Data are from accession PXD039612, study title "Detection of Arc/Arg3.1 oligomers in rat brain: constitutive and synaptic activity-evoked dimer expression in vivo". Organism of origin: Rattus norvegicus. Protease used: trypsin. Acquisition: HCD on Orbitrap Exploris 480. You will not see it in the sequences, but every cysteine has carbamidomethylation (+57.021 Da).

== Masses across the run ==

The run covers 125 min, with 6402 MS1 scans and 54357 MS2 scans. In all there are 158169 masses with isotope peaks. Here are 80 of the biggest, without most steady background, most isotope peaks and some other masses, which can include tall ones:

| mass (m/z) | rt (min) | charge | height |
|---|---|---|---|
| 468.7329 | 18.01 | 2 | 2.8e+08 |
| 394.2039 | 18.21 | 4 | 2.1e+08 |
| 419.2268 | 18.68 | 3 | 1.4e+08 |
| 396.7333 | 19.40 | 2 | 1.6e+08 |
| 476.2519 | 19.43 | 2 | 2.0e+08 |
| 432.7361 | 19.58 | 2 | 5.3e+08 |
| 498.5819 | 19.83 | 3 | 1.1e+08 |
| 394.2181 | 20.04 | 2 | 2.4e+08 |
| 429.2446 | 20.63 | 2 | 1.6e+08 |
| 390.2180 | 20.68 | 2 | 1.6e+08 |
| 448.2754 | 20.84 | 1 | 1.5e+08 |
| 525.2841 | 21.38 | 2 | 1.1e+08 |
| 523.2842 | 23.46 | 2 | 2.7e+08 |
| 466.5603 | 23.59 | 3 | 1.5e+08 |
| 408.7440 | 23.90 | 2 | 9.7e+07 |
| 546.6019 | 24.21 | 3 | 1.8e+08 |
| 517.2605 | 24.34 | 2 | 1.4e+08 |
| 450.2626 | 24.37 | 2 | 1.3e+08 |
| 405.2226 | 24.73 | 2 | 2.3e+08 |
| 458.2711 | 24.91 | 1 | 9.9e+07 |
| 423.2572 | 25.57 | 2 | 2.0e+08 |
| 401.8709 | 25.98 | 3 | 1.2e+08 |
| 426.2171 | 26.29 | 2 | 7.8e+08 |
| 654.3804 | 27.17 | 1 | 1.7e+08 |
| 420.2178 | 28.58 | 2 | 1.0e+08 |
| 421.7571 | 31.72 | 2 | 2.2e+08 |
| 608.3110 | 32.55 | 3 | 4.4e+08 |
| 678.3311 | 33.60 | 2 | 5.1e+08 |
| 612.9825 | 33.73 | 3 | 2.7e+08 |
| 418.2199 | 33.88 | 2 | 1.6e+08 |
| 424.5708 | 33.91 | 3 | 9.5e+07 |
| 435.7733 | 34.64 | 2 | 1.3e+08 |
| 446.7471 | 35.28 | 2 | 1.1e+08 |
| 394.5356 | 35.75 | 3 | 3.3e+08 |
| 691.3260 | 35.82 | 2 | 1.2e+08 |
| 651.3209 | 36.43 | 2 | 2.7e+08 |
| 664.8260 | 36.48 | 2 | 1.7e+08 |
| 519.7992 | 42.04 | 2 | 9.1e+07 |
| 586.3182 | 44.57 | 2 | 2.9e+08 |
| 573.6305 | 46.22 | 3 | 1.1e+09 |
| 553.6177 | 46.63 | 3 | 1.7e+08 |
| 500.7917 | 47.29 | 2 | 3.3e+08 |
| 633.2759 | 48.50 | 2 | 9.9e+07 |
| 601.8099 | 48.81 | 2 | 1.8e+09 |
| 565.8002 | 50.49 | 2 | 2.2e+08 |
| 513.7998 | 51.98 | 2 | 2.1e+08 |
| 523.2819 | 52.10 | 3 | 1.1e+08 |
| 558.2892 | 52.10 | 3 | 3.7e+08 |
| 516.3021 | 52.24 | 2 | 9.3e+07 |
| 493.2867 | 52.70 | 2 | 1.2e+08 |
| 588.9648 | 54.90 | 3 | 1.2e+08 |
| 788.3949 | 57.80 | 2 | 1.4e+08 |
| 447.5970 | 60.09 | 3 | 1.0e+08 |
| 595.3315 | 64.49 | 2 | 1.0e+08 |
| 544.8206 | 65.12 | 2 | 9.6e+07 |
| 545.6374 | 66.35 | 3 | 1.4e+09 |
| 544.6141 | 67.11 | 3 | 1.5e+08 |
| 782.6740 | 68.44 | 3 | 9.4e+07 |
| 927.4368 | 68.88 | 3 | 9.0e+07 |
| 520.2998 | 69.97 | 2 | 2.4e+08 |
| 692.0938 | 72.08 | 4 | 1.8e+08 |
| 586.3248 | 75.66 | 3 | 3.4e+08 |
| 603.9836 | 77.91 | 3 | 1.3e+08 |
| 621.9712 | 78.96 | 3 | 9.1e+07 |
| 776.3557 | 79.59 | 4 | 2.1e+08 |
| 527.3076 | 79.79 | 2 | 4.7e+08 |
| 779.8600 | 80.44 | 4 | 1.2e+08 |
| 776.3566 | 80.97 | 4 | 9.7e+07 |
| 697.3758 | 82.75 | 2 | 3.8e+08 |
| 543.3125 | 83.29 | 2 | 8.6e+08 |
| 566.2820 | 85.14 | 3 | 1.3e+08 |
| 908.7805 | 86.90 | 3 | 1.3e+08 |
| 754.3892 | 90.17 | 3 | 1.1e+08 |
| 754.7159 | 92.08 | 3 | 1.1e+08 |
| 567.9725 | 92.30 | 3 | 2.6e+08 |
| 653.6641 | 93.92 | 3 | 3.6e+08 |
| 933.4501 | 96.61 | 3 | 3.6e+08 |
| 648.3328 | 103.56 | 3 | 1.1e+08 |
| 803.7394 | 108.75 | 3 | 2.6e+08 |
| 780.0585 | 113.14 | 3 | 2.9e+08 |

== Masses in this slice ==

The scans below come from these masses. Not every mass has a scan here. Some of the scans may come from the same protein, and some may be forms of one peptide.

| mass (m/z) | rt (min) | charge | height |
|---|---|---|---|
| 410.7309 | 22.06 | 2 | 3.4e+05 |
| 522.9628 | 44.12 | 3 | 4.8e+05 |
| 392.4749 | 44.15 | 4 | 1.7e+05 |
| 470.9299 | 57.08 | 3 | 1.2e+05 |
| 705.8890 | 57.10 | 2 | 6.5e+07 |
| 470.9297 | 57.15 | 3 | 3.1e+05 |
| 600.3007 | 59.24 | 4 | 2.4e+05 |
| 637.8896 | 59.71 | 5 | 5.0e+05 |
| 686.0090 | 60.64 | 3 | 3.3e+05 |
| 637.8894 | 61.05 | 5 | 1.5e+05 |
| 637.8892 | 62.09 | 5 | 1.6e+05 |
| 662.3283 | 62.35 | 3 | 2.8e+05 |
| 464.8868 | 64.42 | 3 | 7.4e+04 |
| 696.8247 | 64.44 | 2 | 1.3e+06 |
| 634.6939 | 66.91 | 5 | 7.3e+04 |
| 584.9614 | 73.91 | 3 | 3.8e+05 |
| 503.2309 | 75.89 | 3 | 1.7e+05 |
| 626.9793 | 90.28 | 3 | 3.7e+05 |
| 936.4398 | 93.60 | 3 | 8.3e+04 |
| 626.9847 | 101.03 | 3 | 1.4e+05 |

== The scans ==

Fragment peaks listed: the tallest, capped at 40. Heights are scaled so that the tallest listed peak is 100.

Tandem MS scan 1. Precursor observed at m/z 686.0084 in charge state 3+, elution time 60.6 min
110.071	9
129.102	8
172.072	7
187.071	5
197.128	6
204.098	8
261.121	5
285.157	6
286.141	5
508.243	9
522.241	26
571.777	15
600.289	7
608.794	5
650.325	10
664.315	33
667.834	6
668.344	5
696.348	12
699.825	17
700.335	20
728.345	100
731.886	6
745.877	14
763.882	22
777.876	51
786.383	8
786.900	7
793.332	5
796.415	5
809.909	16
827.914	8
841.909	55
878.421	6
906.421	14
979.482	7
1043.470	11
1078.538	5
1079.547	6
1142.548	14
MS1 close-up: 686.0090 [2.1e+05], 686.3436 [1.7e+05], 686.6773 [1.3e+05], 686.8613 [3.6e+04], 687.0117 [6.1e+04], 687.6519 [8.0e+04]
Candidate peptides: {"M[+15.9949]RECISIHVGQAGVQIGNA": "99%"}
Source protein: Tubulin alpha-1A chain (Tuba1a, P68370) (or a close relative)
Ion assignments:
| m/z | ion |
|---|---|
| 110.071 | imm. H |
| 172.072 | internal GN |
| 187.071 | y2-NH3 |
| 204.098 | y2 |
| 261.121 | y3 |
| 285.157 | internal VGQ |
| 522.241 | b8 2+ |
| 571.777 | b9 2+ |
| 600.289 | b10 2+ |
| 664.315 | b11 2+ |
| 699.825 | b12 2+ |
| 728.345 | b13 2+ |
| 777.876 | b14 2+ |
| 793.332 | b6 |
| 841.909 | b15 2+ |
| 878.421 | a7 |
| 906.421 | b7 |
| 979.482 | b8-CH4SO |
| 1043.470 | b8 |
| 1142.548 | b9 |

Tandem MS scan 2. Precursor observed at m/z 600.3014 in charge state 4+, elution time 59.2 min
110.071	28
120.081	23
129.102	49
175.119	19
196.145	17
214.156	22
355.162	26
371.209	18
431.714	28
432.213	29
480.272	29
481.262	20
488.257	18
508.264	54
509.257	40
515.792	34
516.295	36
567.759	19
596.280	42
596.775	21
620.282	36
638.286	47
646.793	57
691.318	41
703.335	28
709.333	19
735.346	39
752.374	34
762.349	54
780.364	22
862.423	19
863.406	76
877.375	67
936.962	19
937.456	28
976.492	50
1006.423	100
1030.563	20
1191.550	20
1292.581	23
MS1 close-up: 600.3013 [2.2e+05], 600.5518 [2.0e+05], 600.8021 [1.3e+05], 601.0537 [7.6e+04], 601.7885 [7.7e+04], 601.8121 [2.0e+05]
Candidate peptides: {"QLFHPEQLITGKEDAAN[-17.0265]NYAR": "35%", "QLFHPEQLITGKEDAANN[-17.0265]YAR": "35%"}
Source protein: Tubulin alpha-1A chain (Tuba1a, P68370) (or a close relative), if the peptide is right
Ion assignments, taking the likeliest candidate:
| m/z | ion |
|---|---|
| 110.071 | imm. H |
| 120.081 | imm. F |
| 175.119 | y1 |
| 214.156 | a2 |
| 355.162 | internal PEQ |
| 371.209 | b3-H2O |
| 431.714 | b7-H2O 2+ |
| 432.213 | b7-NH3 2+ |
| 488.257 | b8-H2O 2+ |
| 508.264 | b4-H2O |
| 509.257 | b4-NH3 |
| 567.759 | y10 2+ |
| 596.280 | y11 2+ |
| 620.282 | y5 |
| 638.286 | y12-NH3 2+ |
| 646.793 | y12 2+ |
| 691.318 | y6 |
| 703.335 | y13 2+ |
| 735.346 | b6-NH3 |
| 752.374 | b6 |
| 762.349 | y7 |
| 862.423 | b7-H2O |
| 863.406 | b7-NH3 |
| 877.375 | y8 |
| 936.962 | y17 2+ |
| 937.456 | y17 2+ isotope |
| 976.492 | b8-NH3 |
| 1006.423 | y9 |
| 1191.550 | y11 |
| 1292.581 | y12 |

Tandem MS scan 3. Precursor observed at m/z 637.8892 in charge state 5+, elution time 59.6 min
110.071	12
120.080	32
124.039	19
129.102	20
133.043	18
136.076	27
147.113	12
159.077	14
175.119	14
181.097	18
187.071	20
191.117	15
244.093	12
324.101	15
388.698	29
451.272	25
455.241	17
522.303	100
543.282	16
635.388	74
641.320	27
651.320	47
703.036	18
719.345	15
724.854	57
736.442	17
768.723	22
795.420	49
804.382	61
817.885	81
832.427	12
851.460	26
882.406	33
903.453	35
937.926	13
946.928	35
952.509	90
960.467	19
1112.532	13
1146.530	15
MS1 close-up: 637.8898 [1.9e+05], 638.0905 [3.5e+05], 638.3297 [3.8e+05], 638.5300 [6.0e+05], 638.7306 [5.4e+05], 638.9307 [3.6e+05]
Candidate peptides: {"AFVHWYVGEGM[+15.9949]EEGEFSEAREDT[-18.0106]AALEK": "15%", "AFVHWYVGEGM[+15.9949]EEGEFSEARED[-18.0106]TAALEK": "10%", "AFVHWYVGEGM[+15.9949]EEGEFSEAREDTAALE[-18.0106]K": "5%", "AFVHWYVGEGM[+15.9949]EEGEFSEARE[-18.0106]DTAALEK": "5%"}
Source protein: a variant or close relative of Tubulin alpha-1A chain (Tuba1a, P68370), if the peptide is right
Ion assignments, taking the likeliest candidate:
| m/z | ion |
|---|---|
| 110.071 | imm. H |
| 120.080 | imm. F |
| 129.102 | y1-H2O |
| 136.076 | imm. Y |
| 147.113 | y1 |
| 159.077 | internal GE-CO |
| 187.071 | internal GE |
| 191.117 | a2 |
| 244.093 | internal GEG |
| 455.241 | b4 |
| 543.282 | y10 2+ |
| 641.320 | b5 |
| 651.320 | y12 2+ |
| 724.854 | y13 2+ |
| 804.382 | b6 |
| 817.885 | y15 2+ |
| 882.406 | y16 2+ |
| 903.453 | b7 |
| 937.926 | y17-H2O 2+ |
| 946.928 | y17 2+ |
| 960.467 | b8 |
| 1146.530 | b10 |

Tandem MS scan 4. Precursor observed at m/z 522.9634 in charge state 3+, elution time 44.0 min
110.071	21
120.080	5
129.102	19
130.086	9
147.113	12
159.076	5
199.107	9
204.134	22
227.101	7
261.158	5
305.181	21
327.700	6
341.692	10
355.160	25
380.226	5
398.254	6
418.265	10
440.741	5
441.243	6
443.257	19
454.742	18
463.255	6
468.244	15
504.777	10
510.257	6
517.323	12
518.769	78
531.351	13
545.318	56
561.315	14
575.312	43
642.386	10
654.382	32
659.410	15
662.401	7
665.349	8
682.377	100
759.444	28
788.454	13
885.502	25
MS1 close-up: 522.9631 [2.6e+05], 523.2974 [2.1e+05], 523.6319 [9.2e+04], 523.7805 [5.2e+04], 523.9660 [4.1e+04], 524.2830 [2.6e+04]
Candidate peptides: {"RQLFHPEQLITGK": "99%"}
Source protein: Tubulin alpha-1A chain (Tuba1a, P68370) (or a close relative)
Ion assignments:
| m/z | ion |
|---|---|
| 110.071 | imm. H |
| 120.080 | imm. F |
| 129.102 | y1-H2O |
| 130.086 | y1-NH3 |
| 147.113 | y1 |
| 159.076 | internal TG |
| 199.107 | internal PE-CO |
| 204.134 | y2 |
| 227.101 | internal PE |
| 261.158 | internal LF |
| 305.181 | y3 |
| 341.692 | b5 2+ |
| 355.160 | internal PEQ |
| 398.254 | b3 |
| 418.265 | y4 |
| 443.257 | y8 2+ |
| 454.742 | b7 2+ |
| 468.244 | internal PEQL |
| 510.257 | b8-NH3 2+ |
| 517.323 | a4 |
| 518.769 | b8 2+ |
| 531.351 | y5 |
| 545.318 | b4 |
| 575.312 | b9 2+ |
| 642.386 | y6-NH3 |
| 654.382 | a5 |
| 659.410 | y6 |
| 665.349 | b5-NH3 |
| 682.377 | b5 |
| 788.454 | y7 |
| 885.502 | y8 |

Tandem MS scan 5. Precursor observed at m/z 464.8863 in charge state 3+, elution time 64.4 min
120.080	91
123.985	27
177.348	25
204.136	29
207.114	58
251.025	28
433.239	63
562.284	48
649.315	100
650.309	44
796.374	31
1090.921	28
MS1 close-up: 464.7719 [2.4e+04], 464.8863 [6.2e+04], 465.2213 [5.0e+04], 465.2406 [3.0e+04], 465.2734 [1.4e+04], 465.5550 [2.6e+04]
Candidate peptides: {"SFNTFFSETGAGK": "90%"}
Source protein: Tubulin alpha-1A chain (Tuba1a, P68370) (or a close relative)
Ion assignments:
| m/z | ion |
|---|---|
| 120.080 | imm. F |
| 204.136 | y2 |
| 207.114 | a2 |
| 433.239 | y5 |
| 562.284 | y6 |
| 649.315 | y7 |
| 796.374 | y8 |

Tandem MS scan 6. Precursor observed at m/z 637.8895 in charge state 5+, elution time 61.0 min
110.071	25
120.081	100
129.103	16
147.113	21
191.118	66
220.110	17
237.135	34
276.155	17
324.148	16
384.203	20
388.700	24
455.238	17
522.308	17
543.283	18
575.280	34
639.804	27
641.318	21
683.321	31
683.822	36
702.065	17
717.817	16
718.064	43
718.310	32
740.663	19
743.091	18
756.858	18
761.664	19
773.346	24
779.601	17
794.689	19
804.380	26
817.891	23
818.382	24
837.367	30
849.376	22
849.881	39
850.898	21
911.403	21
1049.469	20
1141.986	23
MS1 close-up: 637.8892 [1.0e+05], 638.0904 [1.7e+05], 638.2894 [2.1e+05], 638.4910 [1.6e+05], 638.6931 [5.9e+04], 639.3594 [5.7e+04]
Candidate peptides: {"AFVHWYVGEGM[+15.9949]EEGEFSEAREDT[-18.0106]AALEK": "15%", "AFVHWYVGEGM[+15.9949]EEGEFSEARED[-18.0106]TAALEK": "10%", "AFVHWYVGEGM[+15.9949]EEGEFSEARE[-18.0106]DTAALEK": "5%"}
Source protein: a variant or close relative of Tubulin alpha-1A chain (Tuba1a, P68370), if the peptide is right
Ion assignments, taking the likeliest candidate:
| m/z | ion |
|---|---|
| 110.071 | imm. H |
| 120.081 | imm. F |
| 129.103 | y1-H2O |
| 147.113 | y1 |
| 191.118 | a2 |
| 276.155 | y2 |
| 384.203 | internal FVH |
| 455.238 | b4 |
| 543.283 | y10 2+ |
| 641.318 | b5 |
| 761.664 | y21 3+ |
| 794.689 | y22 3+ |
| 804.380 | b6 |
| 817.891 | y15 2+ |
| 1141.986 | y21 2+ |

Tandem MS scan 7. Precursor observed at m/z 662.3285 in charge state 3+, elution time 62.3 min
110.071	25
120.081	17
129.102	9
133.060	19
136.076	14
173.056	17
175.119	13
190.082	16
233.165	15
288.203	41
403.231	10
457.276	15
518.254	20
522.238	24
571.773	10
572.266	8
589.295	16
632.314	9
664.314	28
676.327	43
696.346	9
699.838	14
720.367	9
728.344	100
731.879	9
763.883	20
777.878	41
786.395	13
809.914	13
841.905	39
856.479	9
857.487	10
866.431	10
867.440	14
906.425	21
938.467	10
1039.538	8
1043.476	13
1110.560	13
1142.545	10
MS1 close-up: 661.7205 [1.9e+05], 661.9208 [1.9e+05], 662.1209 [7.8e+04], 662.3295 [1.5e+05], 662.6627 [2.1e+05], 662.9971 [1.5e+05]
Against scan 1, the neutral mass is about 71.04 Da lighter. Shared peaks include scan 1's b8 2+, b9, b9 2+, b11 2+, b12 2+, b13 2+, b14 2+ and b15 2+. Moved by the same mass: scan 1's y2 to 133.060 (y1 here), y3 to 190.082 (y2 here).
Candidate peptides: {"M[+15.9949]RECISIHVGQAGVQIGN": "99%"}
Source protein: Tubulin alpha-1A chain (Tuba1a, P68370) (or a close relative)
Ion assignments:
| m/z | ion |
|---|---|
| 110.071 | imm. H |
| 133.060 | y1 |
| 173.056 | y2-NH3 |
| 190.082 | y2 |
| 522.238 | b8 2+ |
| 571.773 | b9 2+ |
| 664.314 | b11 2+ |
| 699.838 | b12 2+ |
| 728.344 | b13 2+ |
| 777.878 | b14 2+ |
| 841.905 | b15 2+ |
| 906.425 | b7 |
| 1043.476 | b8 |
| 1142.545 | b9 |

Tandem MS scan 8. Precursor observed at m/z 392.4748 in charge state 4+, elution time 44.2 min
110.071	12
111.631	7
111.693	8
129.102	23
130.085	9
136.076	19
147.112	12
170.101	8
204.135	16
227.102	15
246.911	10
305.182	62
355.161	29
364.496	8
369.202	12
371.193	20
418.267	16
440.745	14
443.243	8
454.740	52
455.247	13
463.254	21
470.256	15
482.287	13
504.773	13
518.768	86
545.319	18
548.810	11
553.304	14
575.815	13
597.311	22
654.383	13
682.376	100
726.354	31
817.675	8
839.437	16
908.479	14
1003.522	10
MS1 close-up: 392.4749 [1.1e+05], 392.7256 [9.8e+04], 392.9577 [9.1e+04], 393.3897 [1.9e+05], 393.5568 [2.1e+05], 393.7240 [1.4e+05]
The same neutral mass as scan 4, at another charge and at about the same time. Recurring here: that scan's b4, b5, b7 2+, b8 2+, y1, y2, y3 and y4.
Candidate peptides: {"RQLFHPEQLITGK": "99%"}
Source protein: Tubulin alpha-1A chain (Tuba1a, P68370) (or a close relative)
Ion assignments:
| m/z | ion |
|---|---|
| 110.071 | imm. H |
| 129.102 | y1-H2O |
| 130.085 | y1-NH3 |
| 147.112 | y1 |
| 204.135 | y2 |
| 227.102 | internal PE |
| 305.182 | y3 |
| 355.161 | internal PEQ |
| 371.193 | internal EQL |
| 418.267 | y4 |
| 454.740 | b7 2+ |
| 455.247 | b11 3+ |
| 518.768 | b8 2+ |
| 545.319 | b4 |
| 654.383 | a5 |
| 682.376 | b5 |
| 908.479 | b7 |

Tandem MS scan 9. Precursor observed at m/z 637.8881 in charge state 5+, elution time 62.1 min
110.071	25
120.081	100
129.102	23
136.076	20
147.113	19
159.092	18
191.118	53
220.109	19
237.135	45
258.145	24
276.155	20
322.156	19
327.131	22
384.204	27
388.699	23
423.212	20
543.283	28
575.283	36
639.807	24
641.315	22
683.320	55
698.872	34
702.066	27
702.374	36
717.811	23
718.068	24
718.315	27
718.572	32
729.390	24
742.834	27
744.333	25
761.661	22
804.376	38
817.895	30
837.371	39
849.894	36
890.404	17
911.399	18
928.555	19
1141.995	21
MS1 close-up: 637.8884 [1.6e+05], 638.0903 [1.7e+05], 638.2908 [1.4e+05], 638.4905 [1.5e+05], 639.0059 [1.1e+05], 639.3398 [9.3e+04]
Candidate peptides: {"AFVHWYVGEGM[+15.9949]EEGEFSEAREDT[-18.0106]AALEK": "15%", "AFVHWYVGEGM[+15.9949]EEGEFSEARED[-18.0106]TAALEK": "10%", "AFVHWYVGEGM[+15.9949]EEGEFSEARE[-18.0106]DTAALEK": "5%"}
Source protein: a variant or close relative of Tubulin alpha-1A chain (Tuba1a, P68370), if the peptide is right
Ion assignments, taking the likeliest candidate:
| m/z | ion |
|---|---|
| 110.071 | imm. H |
| 120.081 | imm. F |
| 129.102 | y1-H2O |
| 136.076 | imm. Y |
| 147.113 | y1 |
| 159.092 | imm. W |
| 191.118 | a2 |
| 237.135 | internal VH |
| 258.145 | y2-H2O |
| 276.155 | y2 |
| 384.204 | internal FVH |
| 423.212 | internal VHW |
| 543.283 | y10 2+ |
| 641.315 | b5 |
| 729.390 | y7 |
| 761.661 | y21 3+ |
| 804.376 | b6 |
| 817.895 | y15 2+ |
| 1141.995 | y21 2+ |

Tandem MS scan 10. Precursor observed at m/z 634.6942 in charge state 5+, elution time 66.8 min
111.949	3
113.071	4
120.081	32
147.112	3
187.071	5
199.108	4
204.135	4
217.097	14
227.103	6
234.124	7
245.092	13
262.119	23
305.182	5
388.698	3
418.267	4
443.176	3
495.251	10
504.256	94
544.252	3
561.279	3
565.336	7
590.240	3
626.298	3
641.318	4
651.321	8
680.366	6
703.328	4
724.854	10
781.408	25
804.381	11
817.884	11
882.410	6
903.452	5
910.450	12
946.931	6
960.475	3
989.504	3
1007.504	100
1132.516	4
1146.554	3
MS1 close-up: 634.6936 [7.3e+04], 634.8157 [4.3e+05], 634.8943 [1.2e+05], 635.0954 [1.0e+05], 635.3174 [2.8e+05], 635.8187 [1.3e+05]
Candidate peptides: {"AFVHWYVGEGMEEGEFSEAREDT[-18.0106]AALEK": "10%", "AFVHWYVGEGMEEGEFS[-18.0106]EAREDTAALEK": "5%", "AFVHWYVGEGMEEGEFSEARED[-18.0106]TAALEK": "5%"}
Source protein: a variant or close relative of Tubulin alpha-1A chain (Tuba1a, P68370), if the peptide is right
Ion assignments, taking the likeliest candidate:
| m/z | ion |
|---|---|
| 120.081 | imm. F |
| 147.112 | y1 |
| 641.318 | b5 |
| 651.321 | y12 2+ |
| 724.854 | y13 2+ |
| 804.381 | b6 |
| 817.884 | y15 2+ |
| 882.410 | y16 2+ |
| 903.452 | b7 |
| 946.931 | y17 2+ |
| 960.475 | b8 |

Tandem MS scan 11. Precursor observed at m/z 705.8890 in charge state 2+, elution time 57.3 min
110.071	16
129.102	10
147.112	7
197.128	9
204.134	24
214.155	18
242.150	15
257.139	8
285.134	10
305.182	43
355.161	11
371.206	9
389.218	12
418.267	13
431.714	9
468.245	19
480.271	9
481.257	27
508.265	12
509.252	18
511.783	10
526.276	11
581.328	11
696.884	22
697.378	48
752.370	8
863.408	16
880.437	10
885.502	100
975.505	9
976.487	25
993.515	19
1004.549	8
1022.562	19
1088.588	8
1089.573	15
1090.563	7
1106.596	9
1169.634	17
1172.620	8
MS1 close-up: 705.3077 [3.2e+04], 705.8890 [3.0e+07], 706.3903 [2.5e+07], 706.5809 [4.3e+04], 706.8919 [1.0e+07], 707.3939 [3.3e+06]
Compared with scan 4, this peptide measures about 156.10 Da lighter. Recurring here: scan 4's y1, y2, y3, y4 and y8. Moved by the same mass: that scan's b3 to 242.150 (b2 here), b4 to 389.218 (b3 here), b5 to 526.276 (b4 here).
Candidate peptides: {"QLFHPEQLITGK": "99%"}
Source protein: Tubulin alpha-1A chain (Tuba1a, P68370) (or a close relative)
Ion assignments:
| m/z | ion |
|---|---|
| 110.071 | imm. H |
| 129.102 | y1-H2O |
| 147.112 | y1 |
| 204.134 | y2 |
| 214.155 | a2 |
| 242.150 | b2 |
| 257.139 | internal FH-CO |
| 285.134 | internal FH |
| 305.182 | y3 |
| 355.161 | internal PEQ |
| 371.206 | b3-H2O |
| 389.218 | b3 |
| 418.267 | y4 |
| 431.714 | b7-H2O 2+ |
| 468.245 | internal PEQL |
| 508.265 | b4-H2O |
| 509.252 | b4-NH3 |
| 511.783 | y9 2+ |
| 526.276 | b4 |
| 581.328 | internal PEQLI |
| 696.884 | p-H2O 2+ |
| 697.378 | p-NH3 2+ |
| 752.370 | b6 |
| 863.408 | b7-NH3 |
| 880.437 | b7 |
| 885.502 | y8 |
| 975.505 | b8-H2O |
| 976.487 | b8-NH3 |
| 993.515 | b8 |
| 1004.549 | y9-H2O |
| 1022.562 | y9 |
| 1088.588 | b9-H2O |
| 1089.573 | b9-NH3 |
| 1106.596 | b9 |
| 1169.634 | y10 |

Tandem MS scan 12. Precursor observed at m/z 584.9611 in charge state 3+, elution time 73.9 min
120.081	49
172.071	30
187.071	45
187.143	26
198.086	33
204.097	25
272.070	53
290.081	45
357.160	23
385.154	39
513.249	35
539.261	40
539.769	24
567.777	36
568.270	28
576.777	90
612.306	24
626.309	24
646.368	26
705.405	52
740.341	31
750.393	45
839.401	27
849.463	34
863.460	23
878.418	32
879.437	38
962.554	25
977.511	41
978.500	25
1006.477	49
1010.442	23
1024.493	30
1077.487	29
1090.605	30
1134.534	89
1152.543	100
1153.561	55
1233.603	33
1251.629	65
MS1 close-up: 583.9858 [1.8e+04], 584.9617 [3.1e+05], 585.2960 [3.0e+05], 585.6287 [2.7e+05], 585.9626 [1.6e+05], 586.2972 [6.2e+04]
Against scan 1, this peptide measures about 303.14 Da lighter. Shared peaks include scan 1's y2. Shifted by that mass, divided by the ion's charge: that scan's b8 to 740.341 (b6 here), b9 to 839.401 (b7 here), b13 2+ to 576.777 (b11 2+ here), b14 2+ to 626.309 (b12 2+ here).
Candidate peptides: {"ECISIHVGQAGVQIGNA": "90%"}
Source protein: Tubulin alpha-1A chain (Tuba1a, P68370) (or a close relative)
Ion assignments:
| m/z | ion |
|---|---|
| 172.071 | internal GN |
| 187.071 | y2-NH3 |
| 204.097 | y2 |
| 272.070 | b2-H2O |
| 290.081 | b2 |
| 385.154 | b3-H2O |
| 539.261 | b10-H2O 2+ |
| 567.777 | b11-H2O 2+ |
| 568.270 | b11-NH3 2+ |
| 576.777 | b11 2+ |
| 626.309 | b12 2+ |
| 740.341 | b6 |
| 839.401 | b7 |
| 878.418 | b8-H2O |
| 1006.477 | b9-H2O |
| 1024.493 | b9 |
| 1134.534 | b11-H2O |
| 1152.543 | b11 |
| 1233.603 | b12-H2O |
| 1251.629 | b12 |

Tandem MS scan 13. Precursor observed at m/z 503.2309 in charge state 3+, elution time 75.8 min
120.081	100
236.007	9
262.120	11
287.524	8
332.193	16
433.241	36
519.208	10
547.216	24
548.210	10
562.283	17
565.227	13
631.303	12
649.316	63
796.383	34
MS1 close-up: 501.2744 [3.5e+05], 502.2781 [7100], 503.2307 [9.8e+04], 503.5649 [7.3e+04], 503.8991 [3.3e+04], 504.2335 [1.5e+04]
Relative to scan 5, the neutral mass is about 115.03 Da heavier. Recurring here: scan 5's y5, y6, y7 and y8.
Candidate peptides: {"DSFNTFFSETGAGK": "90%"}
Source protein: Tubulin alpha-1A chain (Tuba1a, P68370) (or a close relative)
Ion assignments:
| m/z | ion |
|---|---|
| 120.081 | imm. F |
| 262.120 | internal FN |
| 332.193 | y4 |
| 433.241 | y5 |
| 547.216 | b5-H2O |
| 562.283 | y6 |
| 565.227 | b5 |
| 631.303 | y7-H2O |
| 649.316 | y7 |
| 796.383 | y8 |

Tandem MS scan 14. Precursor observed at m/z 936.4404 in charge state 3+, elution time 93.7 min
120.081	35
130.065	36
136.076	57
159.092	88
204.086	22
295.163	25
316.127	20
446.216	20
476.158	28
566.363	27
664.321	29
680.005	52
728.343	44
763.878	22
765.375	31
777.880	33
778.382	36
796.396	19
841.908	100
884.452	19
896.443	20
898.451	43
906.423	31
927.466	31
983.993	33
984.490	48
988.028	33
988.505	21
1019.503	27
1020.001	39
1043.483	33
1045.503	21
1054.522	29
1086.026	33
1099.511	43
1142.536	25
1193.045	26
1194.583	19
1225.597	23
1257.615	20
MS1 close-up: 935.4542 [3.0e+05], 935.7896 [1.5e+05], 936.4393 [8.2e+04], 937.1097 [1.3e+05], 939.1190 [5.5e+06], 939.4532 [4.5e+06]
Relative to scan 1, the neutral mass is about 751.30 Da heavier. The peaks in common include scan 1's b7, b8, b9, b11 2+, b13 2+, b14 2+ and b15 2+.
Candidate peptides: {"M[+15.9949]RECISIHVGQAGVQIGNACWELY": "99%"}
Source protein: Tubulin alpha-1A chain (Tuba1a, P68370) (or a close relative)
Ion assignments:
| m/z | ion |
|---|---|
| 136.076 | imm. Y |
| 159.092 | imm. W |
| 295.163 | y2 |
| 316.127 | internal WE |
| 476.158 | internal CWE |
| 664.321 | b11 2+ |
| 728.343 | b13 2+ |
| 777.880 | b14 2+ |
| 778.382 | b14 2+ isotope |
| 841.908 | b15 2+ |
| 898.451 | b16 2+ |
| 906.423 | b7 |
| 983.993 | b18 2+ |
| 984.490 | b18 2+ isotope |
| 1019.503 | b19 2+ |
| 1020.001 | b19 2+ isotope |
| 1043.483 | b8 |
| 1099.511 | b20 2+ |
| 1142.536 | b9 |

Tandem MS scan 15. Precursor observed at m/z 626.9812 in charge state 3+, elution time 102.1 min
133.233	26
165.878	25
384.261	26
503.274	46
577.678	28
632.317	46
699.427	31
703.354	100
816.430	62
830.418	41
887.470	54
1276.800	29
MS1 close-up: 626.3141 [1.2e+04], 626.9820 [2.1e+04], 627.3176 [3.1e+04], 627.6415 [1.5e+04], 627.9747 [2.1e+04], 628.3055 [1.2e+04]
Candidate peptides: {"VCM[+15.9949]LRNTTAIAEAWAR": "90%"}
Source protein: a variant or close relative of Tubulin alpha-1A chain (Tuba1a, P68370)
Ion assignments:
| m/z | ion |
|---|---|
| 503.274 | y4 |
| 632.317 | y5 |
| 703.354 | y6 |
| 887.470 | y8 |

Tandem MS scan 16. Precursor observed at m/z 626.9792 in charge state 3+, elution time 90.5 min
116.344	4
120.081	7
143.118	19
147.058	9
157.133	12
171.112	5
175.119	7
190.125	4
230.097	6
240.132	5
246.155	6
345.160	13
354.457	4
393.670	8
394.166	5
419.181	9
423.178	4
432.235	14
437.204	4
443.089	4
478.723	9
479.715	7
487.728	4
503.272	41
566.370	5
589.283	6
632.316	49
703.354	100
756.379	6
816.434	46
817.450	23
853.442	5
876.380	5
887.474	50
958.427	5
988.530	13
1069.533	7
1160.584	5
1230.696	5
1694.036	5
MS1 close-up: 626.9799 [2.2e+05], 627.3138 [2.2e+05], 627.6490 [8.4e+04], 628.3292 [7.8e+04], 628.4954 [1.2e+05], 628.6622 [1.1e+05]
The same precursor as scan 15, but 12 min earlier. The peaks in common include that scan's y4, y5, y6 and y8.
Candidate peptides: {"VCM[+15.9949]LRNTTAIAEAWAR": "99%"}
Source protein: a variant or close relative of Tubulin alpha-1A chain (Tuba1a, P68370)
Ion assignments:
| m/z | ion |
|---|---|
| 175.119 | y1 |
| 246.155 | y2 |
| 432.235 | y3 |
| 437.204 | b7-H2O 2+ |
| 487.728 | b8-H2O 2+ |
| 503.272 | y4 |
| 632.316 | y5 |
| 703.354 | y6 |
| 816.434 | y7 |
| 887.474 | y8 |
| 988.530 | y9 |

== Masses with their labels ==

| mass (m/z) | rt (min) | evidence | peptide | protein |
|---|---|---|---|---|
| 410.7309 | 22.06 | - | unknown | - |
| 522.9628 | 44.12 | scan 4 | RQLFHPEQLITGK | Tuba1a (or a close relative) |
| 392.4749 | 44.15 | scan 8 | RQLFHPEQLITGK | Tuba1a (or a close relative) |
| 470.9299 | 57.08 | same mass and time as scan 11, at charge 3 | QLFHPEQLITGK | Tuba1a (or a close relative) |
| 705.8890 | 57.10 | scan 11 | QLFHPEQLITGK | Tuba1a (or a close relative) |
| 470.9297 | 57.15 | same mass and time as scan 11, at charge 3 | QLFHPEQLITGK | Tuba1a (or a close relative) |
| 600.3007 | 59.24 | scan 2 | QLFHPEQLITGKEDAAN[-17.0265]NYAR (only a guess) | Tuba1a (or a close relative), if the peptide is right |
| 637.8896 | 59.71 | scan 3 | AFVHWYVGEGM[+15.9949]EEGEFSEAREDT[-18.0106]AALEK (only a guess) | a variant or close relative of Tuba1a, if the peptide is right |
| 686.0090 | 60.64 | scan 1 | M[+15.9949]RECISIHVGQAGVQIGNA | Tuba1a (or a close relative) |
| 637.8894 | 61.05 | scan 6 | AFVHWYVGEGM[+15.9949]EEGEFSEAREDT[-18.0106]AALEK (only a guess) | a variant or close relative of Tuba1a, if the peptide is right |
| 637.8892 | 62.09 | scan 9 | AFVHWYVGEGM[+15.9949]EEGEFSEAREDT[-18.0106]AALEK (only a guess) | a variant or close relative of Tuba1a, if the peptide is right |
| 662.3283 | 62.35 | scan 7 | M[+15.9949]RECISIHVGQAGVQIGN | Tuba1a (or a close relative) |
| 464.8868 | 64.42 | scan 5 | SFNTFFSETGAGK | Tuba1a (or a close relative) |
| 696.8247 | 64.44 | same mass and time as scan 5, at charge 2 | SFNTFFSETGAGK | Tuba1a (or a close relative) |
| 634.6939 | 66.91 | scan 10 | AFVHWYVGEGMEEGEFSEAREDT[-18.0106]AALEK (only a guess) | a variant or close relative of Tuba1a, if the peptide is right |
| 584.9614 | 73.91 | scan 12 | ECISIHVGQAGVQIGNA | Tuba1a (or a close relative) |
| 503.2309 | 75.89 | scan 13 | DSFNTFFSETGAGK | Tuba1a (or a close relative) |
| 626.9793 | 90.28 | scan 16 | VCM[+15.9949]LRNTTAIAEAWAR | a variant or close relative of Tuba1a |
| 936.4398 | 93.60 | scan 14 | M[+15.9949]RECISIHVGQAGVQIGNACWELY | Tuba1a (or a close relative) |
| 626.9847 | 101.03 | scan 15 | VCM[+15.9949]LRNTTAIAEAWAR | a variant or close relative of Tuba1a |

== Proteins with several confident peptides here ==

- Scans 1, 4, 5, 7, 8, 11, 12, 13, 14, 15 and 16: 9 peptides of Tubulin alpha-1A chain (Tuba1a, P68370) or of its close relatives. Scans 2, 3, 6, 9 and 10 may belong here too.